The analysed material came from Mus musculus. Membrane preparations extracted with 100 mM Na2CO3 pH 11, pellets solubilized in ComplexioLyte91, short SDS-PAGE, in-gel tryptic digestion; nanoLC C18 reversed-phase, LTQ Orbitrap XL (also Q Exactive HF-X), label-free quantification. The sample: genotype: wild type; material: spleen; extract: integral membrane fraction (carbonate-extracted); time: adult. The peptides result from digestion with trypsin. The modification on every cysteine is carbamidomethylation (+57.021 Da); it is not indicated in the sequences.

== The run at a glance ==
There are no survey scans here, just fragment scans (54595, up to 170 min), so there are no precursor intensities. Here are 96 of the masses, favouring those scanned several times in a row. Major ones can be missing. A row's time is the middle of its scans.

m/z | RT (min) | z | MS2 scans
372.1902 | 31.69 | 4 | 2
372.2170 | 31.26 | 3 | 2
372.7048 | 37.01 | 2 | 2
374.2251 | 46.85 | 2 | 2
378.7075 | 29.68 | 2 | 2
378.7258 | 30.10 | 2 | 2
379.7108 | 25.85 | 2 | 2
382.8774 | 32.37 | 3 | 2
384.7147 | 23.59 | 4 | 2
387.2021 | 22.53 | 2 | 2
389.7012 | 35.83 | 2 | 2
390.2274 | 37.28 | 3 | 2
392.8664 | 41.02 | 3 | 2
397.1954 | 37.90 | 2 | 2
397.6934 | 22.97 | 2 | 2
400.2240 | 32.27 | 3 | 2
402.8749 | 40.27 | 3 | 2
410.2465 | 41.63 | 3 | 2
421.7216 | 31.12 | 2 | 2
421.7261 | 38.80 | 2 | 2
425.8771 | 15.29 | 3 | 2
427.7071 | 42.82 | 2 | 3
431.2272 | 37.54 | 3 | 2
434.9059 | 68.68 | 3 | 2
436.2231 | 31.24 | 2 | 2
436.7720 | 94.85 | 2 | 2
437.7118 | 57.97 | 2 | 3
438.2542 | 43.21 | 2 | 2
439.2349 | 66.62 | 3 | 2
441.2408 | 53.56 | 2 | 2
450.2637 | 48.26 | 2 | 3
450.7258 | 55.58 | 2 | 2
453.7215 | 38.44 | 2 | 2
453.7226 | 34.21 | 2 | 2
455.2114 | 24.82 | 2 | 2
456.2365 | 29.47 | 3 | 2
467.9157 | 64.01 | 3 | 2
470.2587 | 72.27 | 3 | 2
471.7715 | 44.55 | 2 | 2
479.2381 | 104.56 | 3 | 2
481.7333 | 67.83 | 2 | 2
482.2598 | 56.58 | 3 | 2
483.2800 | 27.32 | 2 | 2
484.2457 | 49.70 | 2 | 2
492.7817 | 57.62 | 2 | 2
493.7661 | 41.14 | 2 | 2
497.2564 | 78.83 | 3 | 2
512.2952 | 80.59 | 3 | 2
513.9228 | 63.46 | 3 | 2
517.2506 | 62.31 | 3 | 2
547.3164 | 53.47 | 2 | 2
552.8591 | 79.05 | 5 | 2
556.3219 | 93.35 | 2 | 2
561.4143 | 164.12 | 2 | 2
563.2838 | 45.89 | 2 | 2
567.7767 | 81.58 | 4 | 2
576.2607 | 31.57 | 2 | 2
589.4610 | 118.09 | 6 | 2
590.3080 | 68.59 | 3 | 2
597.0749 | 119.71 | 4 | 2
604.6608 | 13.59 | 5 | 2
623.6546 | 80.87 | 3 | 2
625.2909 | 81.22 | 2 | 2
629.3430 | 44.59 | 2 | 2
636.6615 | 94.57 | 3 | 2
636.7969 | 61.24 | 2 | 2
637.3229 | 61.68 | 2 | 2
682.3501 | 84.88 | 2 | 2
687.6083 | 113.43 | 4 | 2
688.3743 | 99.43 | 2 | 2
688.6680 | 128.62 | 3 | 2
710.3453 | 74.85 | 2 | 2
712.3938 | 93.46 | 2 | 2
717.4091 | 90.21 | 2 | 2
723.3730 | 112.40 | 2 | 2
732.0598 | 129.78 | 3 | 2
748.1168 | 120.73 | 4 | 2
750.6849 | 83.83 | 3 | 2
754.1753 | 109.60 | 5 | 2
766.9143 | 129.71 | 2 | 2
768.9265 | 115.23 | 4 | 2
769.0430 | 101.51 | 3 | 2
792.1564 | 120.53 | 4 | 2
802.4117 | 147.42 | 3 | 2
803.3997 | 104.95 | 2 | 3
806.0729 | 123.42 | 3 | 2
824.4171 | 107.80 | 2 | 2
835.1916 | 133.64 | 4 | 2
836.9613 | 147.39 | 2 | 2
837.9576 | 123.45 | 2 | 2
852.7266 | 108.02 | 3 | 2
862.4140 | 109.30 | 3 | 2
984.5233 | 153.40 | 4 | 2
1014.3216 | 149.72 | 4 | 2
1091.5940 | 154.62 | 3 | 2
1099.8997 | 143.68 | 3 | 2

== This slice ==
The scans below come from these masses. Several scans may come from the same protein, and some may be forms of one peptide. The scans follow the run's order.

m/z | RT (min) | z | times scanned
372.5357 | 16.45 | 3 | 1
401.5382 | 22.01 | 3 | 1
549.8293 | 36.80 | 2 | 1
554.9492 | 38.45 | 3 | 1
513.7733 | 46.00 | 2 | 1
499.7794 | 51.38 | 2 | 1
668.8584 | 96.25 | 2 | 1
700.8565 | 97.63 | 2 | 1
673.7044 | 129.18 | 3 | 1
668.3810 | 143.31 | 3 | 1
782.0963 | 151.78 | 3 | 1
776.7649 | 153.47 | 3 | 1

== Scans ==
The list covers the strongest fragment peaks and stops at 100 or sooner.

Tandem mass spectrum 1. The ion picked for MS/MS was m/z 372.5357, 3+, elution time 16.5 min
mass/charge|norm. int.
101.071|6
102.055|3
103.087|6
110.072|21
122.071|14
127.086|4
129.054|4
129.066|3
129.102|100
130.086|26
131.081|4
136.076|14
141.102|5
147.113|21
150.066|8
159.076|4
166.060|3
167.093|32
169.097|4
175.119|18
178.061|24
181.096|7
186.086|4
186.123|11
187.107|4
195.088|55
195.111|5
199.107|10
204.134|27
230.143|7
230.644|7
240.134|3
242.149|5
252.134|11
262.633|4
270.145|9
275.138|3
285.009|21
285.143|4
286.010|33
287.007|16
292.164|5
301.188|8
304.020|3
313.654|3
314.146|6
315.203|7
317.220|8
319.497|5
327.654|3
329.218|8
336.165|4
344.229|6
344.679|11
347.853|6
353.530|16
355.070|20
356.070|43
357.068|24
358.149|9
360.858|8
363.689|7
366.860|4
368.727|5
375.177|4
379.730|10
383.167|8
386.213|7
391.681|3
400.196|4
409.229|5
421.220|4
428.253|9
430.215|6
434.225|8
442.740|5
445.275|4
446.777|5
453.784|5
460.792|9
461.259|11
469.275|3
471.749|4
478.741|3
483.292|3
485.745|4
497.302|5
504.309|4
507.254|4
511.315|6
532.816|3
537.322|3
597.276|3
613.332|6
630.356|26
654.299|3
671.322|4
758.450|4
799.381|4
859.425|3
Interpreted peaks:
147.113  y1
204.134  y2
317.220  y3
445.275  y4
630.356  y6
758.450  y7
379.730  y7++
461.259  y8++
353.530  y9+++
195.088  b2
358.149  b3
671.322  b6
336.165  b6++
799.381  b7
400.196  b7++
129.102  y1-H2O
130.086  y1-NH3
186.123  y2-H2O
187.107  y2-NH3
428.253  y4-NH3
613.332  y6-NH3
654.299  b6-NH3
327.654  b6-NH3++
391.681  b7-NH3++
167.093  a2
366.860  precursor-NH3+++
314.146  int GQQ
101.071  imm(Q)
110.072  imm(H)
136.076  imm(Y)
Likeliest peptide: GHYKGQQIGK - 99%
Protein: Large ribosomal subunit protein uL24 (Rpl26, P61255)

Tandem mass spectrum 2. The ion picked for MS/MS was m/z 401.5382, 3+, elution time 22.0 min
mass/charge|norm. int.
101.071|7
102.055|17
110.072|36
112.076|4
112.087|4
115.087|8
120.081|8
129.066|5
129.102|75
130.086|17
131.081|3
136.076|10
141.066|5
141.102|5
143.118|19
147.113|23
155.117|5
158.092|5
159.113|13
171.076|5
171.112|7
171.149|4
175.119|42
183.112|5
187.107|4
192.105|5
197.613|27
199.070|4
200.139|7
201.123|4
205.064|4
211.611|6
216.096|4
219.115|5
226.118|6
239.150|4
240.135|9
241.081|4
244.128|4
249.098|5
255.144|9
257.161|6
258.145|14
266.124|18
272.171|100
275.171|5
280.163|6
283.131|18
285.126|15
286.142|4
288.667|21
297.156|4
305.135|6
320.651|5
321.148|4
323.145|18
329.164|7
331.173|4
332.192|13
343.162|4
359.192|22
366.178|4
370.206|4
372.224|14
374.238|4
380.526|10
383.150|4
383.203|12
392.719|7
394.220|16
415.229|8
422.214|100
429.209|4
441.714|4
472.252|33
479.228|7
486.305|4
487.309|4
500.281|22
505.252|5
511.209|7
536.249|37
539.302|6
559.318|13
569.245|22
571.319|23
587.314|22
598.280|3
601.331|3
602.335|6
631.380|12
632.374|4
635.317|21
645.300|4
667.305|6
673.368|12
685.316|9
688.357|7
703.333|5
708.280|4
Interpreted peaks:
175.119  y1
272.171  y2
500.281  y4
587.314  y5
688.357  y6
200.139  b2
158.092  y1-NH3
255.144  y2-NH3
383.203  y3-H2O
192.105  y3-H2O++
183.112  b2-NH3
598.280  b6-H2O
685.316  b7-H2O
343.162  b7-H2O++
102.055  imm(E)
112.087  imm(R-NH3)
Likeliest peptide: AKEEGTSVEPR - 98%
Protein: Probable C-mannosyltransferase DPY19L4 (Dpy19l4, A2AJQ3)

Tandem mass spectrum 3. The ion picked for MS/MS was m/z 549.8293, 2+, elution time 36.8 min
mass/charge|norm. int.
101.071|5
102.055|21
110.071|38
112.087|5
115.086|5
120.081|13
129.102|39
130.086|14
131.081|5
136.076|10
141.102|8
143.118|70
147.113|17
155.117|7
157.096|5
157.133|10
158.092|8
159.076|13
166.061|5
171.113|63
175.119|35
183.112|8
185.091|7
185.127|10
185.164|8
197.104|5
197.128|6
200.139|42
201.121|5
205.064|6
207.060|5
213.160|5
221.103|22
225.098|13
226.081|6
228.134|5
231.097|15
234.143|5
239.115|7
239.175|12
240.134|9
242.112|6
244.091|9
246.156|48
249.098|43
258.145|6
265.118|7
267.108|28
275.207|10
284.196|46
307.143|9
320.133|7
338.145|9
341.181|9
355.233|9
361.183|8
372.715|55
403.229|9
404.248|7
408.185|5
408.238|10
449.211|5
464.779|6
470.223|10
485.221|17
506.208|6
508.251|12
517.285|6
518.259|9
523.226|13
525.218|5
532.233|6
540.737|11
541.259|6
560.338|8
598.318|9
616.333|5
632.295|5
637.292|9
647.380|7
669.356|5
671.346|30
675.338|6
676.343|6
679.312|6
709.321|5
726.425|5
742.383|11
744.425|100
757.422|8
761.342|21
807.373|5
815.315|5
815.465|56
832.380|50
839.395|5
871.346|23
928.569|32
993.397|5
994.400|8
Interpreted peaks:
147.113  y1
275.207  y2
404.248  y3
560.338  y5
744.425  y7
372.715  y7++
815.465  y8
408.238  y8++
464.779  y9++
171.113  b2
284.196  b3
355.233  b4
129.102  y1-H2O
130.086  y1-NH3
143.118  a2
242.112  int PSG
341.181  int PSGV
470.223  int PSGVE
598.318  int PSGVEK
102.055  imm(E)
Likeliest peptide: AVIAPSGVEKK - 99%
Protein: NADH dehydrogenase [ubiquinone] 1 beta subcomplex subunit 11, mitochondrial (Ndufb11, O09111)

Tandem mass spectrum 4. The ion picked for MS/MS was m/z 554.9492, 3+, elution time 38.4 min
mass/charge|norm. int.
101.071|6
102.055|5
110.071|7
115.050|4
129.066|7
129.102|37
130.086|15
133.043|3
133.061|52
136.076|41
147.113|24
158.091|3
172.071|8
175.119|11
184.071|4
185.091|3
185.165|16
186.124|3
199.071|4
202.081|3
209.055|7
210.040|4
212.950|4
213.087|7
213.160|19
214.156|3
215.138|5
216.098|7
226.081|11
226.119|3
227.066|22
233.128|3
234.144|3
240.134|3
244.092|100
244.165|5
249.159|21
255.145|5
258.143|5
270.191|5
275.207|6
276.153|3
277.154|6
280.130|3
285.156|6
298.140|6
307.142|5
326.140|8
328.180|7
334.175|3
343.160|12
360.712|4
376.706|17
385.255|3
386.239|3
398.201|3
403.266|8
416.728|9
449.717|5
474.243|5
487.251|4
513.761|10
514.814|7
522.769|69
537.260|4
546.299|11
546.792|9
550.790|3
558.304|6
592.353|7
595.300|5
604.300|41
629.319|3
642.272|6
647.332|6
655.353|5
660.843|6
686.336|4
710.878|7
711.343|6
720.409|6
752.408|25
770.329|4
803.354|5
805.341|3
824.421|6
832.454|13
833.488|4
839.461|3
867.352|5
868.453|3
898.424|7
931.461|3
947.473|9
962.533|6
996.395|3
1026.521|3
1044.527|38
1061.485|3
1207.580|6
Interpreted peaks:
147.113  y1
275.207  y2
403.266  y3
647.332  y5
832.454  y7
416.728  y7++
947.473  y8
474.243  y8++
1044.527  y9
522.769  y9++
1207.580  y10
604.300  y10++
660.843  y11++
244.092  b2
343.160  b3
129.102  y1-H2O
130.086  y1-NH3
385.255  y3-H2O
386.239  y3-NH3
629.319  y5-H2O
1026.521  y9-H2O
513.761  y9-H2O++
595.300  y10-H2O++
226.081  b2-H2O
227.066  b2-NH3
216.098  a2
185.091  int PD-CO
185.165  int VI-CO
186.124  int GK
213.087  int PD
213.160  int VI
240.134  int KE-H2O
249.159  int IY-CO
258.143  int KE
277.154  int IY
398.201  int PDGK
642.272  int PDGKED
101.071  imm(Q)
102.055  imm(E)
136.076  imm(Y)
Likeliest peptide: DQVIYPDGKEDQKK - 99%
Protein: ATP-binding cassette sub-family D member 3 (Abcd3, P55096)

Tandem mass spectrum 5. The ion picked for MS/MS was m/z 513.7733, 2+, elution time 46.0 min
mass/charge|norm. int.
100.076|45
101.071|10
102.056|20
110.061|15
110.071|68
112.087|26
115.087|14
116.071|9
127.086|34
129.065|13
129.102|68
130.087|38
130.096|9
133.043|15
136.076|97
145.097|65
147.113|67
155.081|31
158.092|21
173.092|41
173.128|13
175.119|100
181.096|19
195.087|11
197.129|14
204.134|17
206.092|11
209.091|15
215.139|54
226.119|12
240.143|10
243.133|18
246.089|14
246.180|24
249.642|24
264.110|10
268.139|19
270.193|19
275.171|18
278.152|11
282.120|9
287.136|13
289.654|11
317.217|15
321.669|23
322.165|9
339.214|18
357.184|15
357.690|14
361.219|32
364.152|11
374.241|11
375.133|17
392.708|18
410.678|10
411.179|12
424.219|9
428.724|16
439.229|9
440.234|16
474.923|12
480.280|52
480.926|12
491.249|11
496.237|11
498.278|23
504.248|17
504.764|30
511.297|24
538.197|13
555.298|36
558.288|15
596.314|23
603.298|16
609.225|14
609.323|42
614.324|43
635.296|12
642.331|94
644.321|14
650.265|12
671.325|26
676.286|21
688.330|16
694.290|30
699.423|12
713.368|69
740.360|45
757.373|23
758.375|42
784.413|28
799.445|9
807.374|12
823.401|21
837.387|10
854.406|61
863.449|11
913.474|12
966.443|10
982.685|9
Interpreted peaks:
147.113  y1
204.134  y2
275.171  y3
374.241  y4
511.297  y5
671.325  y6
784.413  y7
392.708  y7++
243.133  b2
823.401  b7
129.102  y1-H2O
130.087  y1-NH3
635.296  b5-H2O
102.056  a1
215.139  a2
504.764  precursor-H2O++
110.071  imm(H)
133.043  imm(C(cam))
Likeliest peptide: ELLCHVAGK - 99%
Protein: Phospholipase A and acyltransferase 3 (Plaat3, Q8R3U1)

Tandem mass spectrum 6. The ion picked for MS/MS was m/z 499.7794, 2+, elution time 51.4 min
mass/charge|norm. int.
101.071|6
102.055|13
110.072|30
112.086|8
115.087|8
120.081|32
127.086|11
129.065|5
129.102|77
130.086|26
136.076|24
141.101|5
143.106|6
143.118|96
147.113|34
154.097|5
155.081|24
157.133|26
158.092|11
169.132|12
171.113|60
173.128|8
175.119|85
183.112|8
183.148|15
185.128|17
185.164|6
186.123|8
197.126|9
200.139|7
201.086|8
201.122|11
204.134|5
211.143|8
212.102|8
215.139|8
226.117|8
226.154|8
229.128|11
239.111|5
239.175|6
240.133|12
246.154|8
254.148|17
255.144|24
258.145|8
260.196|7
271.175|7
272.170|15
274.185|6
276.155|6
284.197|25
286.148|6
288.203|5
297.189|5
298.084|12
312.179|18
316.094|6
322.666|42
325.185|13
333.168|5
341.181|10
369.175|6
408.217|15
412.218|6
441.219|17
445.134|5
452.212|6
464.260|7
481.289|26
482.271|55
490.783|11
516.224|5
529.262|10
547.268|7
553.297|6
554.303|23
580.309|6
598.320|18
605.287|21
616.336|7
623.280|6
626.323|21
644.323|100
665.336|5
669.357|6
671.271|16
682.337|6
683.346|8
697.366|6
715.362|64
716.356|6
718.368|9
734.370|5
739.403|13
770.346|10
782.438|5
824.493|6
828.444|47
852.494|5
Compared with scan 3, the neutral mass is about 100.10 Da lighter. Shared peaks include that scan's b2, b3 and y1. Shifted by that mass, divided by the ion's charge: scan 3's y7 to 644.323 (y6 here), y7++ to 322.666 (y6++ here), y8 to 715.362 (y7 here).
Interpreted peaks:
147.113  y1
276.155  y2
547.268  y5
644.323  y6
322.666  y6++
715.362  y7
828.444  y8
464.260  y9++
171.113  b2
284.197  b3
129.102  y1-H2O
130.086  y1-NH3
258.145  y2-H2O
529.262  y5-H2O
143.118  a2
369.175  int PS[Formyl]GV
102.055  imm(E)
Likeliest peptide: AVIAPS[Formyl]GVEK - 85%
Protein: NADH dehydrogenase [ubiquinone] 1 beta subcomplex subunit 11, mitochondrial (Ndufb11, O09111)

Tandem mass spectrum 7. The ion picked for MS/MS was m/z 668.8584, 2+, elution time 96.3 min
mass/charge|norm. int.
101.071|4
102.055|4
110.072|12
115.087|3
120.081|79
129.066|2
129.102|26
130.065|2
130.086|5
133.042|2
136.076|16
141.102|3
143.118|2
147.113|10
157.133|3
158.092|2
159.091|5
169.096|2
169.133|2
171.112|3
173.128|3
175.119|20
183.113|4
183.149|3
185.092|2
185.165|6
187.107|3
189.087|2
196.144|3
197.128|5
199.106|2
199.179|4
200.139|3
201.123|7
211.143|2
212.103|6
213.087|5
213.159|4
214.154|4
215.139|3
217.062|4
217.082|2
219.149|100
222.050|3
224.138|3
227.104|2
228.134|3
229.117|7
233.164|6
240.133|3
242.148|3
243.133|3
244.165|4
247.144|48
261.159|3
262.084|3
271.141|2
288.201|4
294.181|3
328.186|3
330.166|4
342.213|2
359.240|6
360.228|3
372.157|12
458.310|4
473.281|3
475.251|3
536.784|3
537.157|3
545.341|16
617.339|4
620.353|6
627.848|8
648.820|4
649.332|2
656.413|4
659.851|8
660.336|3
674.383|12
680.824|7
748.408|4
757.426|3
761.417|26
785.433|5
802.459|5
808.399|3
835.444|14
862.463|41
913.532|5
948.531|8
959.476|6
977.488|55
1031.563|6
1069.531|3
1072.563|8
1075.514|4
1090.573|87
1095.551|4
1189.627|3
Interpreted peaks:
175.119  y1
473.281  y4
620.353  y5
748.408  y6
835.444  y7
948.531  y8
1095.551  y9
242.148  b2
158.092  y1-NH3
1031.563  y9-CH4SO
224.138  b2-H2O
372.157  b3-NH3
101.071  a1
214.154  a2
659.851  precursor-H2O++
660.336  precursor-NH3++
120.081  imm(F)
Likeliest peptide: QLM[Oxidation]LSQFAQVR - 85%
Protein: Ubiquitin-associated domain-containing protein 2 (Ubac2, Q8R1K1)

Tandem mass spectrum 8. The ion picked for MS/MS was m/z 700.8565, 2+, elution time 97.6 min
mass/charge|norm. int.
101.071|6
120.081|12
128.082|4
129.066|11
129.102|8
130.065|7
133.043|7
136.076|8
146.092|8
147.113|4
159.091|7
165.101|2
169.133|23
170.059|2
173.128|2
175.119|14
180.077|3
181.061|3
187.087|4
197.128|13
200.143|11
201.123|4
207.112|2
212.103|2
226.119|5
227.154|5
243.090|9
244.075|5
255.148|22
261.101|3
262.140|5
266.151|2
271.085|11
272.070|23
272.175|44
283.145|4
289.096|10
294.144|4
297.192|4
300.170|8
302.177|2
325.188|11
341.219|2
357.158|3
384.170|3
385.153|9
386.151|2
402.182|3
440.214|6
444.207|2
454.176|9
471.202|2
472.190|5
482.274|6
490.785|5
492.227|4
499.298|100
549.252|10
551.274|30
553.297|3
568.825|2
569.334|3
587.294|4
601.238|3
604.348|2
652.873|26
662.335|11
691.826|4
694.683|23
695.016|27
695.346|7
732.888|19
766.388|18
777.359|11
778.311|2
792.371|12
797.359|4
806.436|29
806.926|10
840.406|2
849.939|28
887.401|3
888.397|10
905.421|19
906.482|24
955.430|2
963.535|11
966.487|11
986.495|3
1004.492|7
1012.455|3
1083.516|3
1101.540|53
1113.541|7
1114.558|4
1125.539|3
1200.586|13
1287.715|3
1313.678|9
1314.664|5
Interpreted peaks:
147.113  y1
262.140  y2
492.227  y4
549.252  y5
662.335  y6
777.359  y7
905.421  y8
1004.492  y9
1101.540  y10
551.274  y10++
300.170  b2
129.102  y1-H2O
887.401  y8-H2O
888.397  y8-NH3
444.207  y8-H2O++
1083.516  y10-H2O
272.175  a2
325.188  int PVQ
440.214  int PVQD
553.297  int PVQDL
101.071  imm(Q)
159.091  imm(W)
Likeliest peptide: WLPVQDLGTEDK - 99%
Protein: Signal peptidase complex subunit 1 (Spcs1, Q9D958)

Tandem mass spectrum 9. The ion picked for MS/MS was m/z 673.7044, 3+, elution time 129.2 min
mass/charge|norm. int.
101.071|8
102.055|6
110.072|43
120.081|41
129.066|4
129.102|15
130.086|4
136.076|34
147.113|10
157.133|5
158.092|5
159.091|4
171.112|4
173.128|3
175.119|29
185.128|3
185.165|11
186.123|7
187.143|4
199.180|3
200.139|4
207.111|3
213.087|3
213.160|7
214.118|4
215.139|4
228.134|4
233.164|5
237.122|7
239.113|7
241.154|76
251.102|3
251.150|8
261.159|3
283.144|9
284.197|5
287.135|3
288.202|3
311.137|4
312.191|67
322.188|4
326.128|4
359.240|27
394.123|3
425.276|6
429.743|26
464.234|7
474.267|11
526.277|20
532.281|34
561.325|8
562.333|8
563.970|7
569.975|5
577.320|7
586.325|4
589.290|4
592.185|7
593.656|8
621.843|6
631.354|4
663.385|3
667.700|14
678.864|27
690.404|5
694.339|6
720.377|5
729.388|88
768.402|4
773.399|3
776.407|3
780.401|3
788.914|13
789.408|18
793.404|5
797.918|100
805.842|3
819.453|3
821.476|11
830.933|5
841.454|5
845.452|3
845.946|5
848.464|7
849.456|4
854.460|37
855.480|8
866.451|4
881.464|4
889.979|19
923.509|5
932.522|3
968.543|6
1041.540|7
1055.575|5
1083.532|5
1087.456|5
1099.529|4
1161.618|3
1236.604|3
Interpreted peaks: none made
Likeliest peptide: unknown

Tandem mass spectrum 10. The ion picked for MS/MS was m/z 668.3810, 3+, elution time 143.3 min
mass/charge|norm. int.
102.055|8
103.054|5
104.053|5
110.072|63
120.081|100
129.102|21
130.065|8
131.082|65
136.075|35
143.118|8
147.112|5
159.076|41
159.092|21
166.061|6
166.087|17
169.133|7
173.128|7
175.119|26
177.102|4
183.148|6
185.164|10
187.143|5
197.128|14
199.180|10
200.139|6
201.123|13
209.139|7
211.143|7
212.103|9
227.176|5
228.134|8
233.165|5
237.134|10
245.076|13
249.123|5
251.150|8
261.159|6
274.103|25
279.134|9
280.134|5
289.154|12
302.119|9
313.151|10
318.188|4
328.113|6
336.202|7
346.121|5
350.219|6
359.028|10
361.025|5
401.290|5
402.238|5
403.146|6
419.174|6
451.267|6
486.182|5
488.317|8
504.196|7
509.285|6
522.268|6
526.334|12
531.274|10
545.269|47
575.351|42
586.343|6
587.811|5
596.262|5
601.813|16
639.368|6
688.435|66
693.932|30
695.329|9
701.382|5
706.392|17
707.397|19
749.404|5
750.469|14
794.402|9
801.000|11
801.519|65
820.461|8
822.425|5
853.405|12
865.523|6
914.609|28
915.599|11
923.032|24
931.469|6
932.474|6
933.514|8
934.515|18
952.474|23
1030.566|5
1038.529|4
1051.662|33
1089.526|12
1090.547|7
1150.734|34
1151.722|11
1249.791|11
Interpreted peaks:
175.119  y1
401.290  y3
488.317  y4
575.351  y5
688.435  y6
801.519  y7
914.609  y8
1051.662  y9
526.334  y9++
1150.734  y10
1249.791  y11
693.932  y12++
750.469  y13++
801.000  y14++
865.523  y15++
923.032  y16++
639.368  y17+++
159.076  b2
274.103  b3
403.146  b4
504.196  b5
853.405  b8
952.474  b9
1089.526  b10
545.269  b10++
601.813  b11++
486.182  b5-H2O
749.404  b14-H2O++
131.082  a2
173.128  int LS-CO
199.180  int LI-CO
201.123  int LS
209.139  int HV-CO
227.176  int LI
237.134  int HV
245.076  int DE
251.150  int IH
336.202  int HVV
350.219  int IHV
451.267  int TIHV
102.055  imm(E)
110.072  imm(H)
Likeliest peptide: SADETIHVVHLILSSLLR - 99%
Protein: E3 ubiquitin-protein ligase RNF213 (Rnf213, E9Q555)

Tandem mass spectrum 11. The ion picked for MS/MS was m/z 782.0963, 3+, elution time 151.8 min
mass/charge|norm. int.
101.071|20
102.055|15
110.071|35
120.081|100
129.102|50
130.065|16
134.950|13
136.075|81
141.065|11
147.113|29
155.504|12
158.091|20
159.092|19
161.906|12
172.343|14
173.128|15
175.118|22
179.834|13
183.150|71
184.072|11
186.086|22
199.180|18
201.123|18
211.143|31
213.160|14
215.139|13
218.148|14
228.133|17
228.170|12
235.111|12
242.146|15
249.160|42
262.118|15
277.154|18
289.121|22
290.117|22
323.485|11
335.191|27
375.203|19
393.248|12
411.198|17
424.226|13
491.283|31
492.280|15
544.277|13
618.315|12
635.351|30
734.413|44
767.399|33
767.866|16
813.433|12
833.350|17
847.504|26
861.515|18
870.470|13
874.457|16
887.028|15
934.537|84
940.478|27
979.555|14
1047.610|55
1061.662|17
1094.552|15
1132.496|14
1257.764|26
Interpreted peaks:
147.113  y1
635.351  y5
734.413  y6
847.504  y7
934.537  y8
1047.610  y9
1257.764  y11
277.154  b2
424.226  b3
940.478  b8
129.102  y1-H2O
618.315  y5-NH3
249.160  a2
290.117  int AAM[Oxidation]
375.203  int LFN
120.081  imm(F)
136.075  imm(Y)
Likeliest peptide: YLFNFIAAM[Oxidation]PLISLVNNFLK - 99%
Protein: ATP-binding cassette sub-family D member 3 (Abcd3, P55096)

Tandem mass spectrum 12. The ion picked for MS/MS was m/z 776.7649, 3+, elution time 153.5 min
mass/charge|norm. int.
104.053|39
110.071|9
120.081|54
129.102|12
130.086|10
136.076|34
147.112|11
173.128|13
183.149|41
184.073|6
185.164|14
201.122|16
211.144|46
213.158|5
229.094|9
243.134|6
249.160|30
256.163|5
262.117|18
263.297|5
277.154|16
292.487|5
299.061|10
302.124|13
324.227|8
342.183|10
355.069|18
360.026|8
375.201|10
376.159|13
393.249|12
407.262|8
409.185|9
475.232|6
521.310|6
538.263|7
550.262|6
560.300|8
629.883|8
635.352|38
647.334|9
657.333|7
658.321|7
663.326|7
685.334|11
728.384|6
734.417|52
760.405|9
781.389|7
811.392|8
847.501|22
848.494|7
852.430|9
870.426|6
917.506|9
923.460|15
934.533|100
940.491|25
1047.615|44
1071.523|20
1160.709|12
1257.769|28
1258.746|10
Relative to scan 11, the neutral mass is about 15.99 Da lighter. Recurring here: that scan's b8, y1, y5, y6, y7, y8, y9 and y11.
Interpreted peaks:
147.112  y1
407.262  y3
521.310  y4
635.352  y5
734.417  y6
847.501  y7
934.533  y8
1047.615  y9
1160.709  y10
1257.769  y11
277.154  b2
538.263  b4
685.334  b5
940.491  b8
1071.523  b9
129.102  y1-H2O
130.086  y1-NH3
917.506  y8-NH3
781.389  b6-NH3
852.430  b7-NH3
923.460  b8-NH3
249.160  a2
173.128  int IS-CO
183.149  int PL-CO
185.164  int LV-CO
201.122  int IS
211.144  int PL
213.158  int LV
229.094  int NN
256.163  int IAA
262.117  int FN
324.227  int PLI
342.183  int MPL
375.201  int LFN
376.159  int NNF
409.185  int FNF
475.232  int VNNF
104.053  imm(M)
120.081  imm(F)
136.076  imm(Y)
Likeliest peptide: YLFNFIAAMPLISLVNNFLK - 99%
Protein: ATP-binding cassette sub-family D member 3 (Abcd3, P55096)

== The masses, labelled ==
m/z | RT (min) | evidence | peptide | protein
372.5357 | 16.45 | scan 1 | GHYKGQQIGK | Rpl26
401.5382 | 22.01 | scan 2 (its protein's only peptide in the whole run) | AKEEGTSVEPR | Dpy19l4 (rests on one peptide)
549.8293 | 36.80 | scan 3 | AVIAPSGVEKK | Ndufb11
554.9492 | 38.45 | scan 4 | DQVIYPDGKEDQKK | Abcd3
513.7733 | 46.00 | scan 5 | ELLCHVAGK | Plaat3
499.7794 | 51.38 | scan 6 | AVIAPS[Formyl]GVEK | Ndufb11
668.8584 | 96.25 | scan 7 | QLM[Oxidation]LSQFAQVR | Ubac2
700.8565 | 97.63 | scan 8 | WLPVQDLGTEDK | Spcs1
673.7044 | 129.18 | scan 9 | unknown | -
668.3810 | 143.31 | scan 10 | SADETIHVVHLILSSLLR | Rnf213
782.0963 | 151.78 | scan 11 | YLFNFIAAM[Oxidation]PLISLVNNFLK | Abcd3
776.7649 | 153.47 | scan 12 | YLFNFIAAMPLISLVNNFLK | Abcd3

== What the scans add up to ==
- Scans 3 and 6: 2 peptides of NADH dehydrogenase [ubiquinone] 1 beta subcomplex subunit 11, mitochondrial (Ndufb11, O09111). These scans cover residues 34-44 of its 151 residues.
- Scans 4, 11 and 12: 2 peptides of ATP-binding cassette sub-family D member 3 (Abcd3, P55096). These scans cover residues 125-144 and 521-534 of its 659 residues.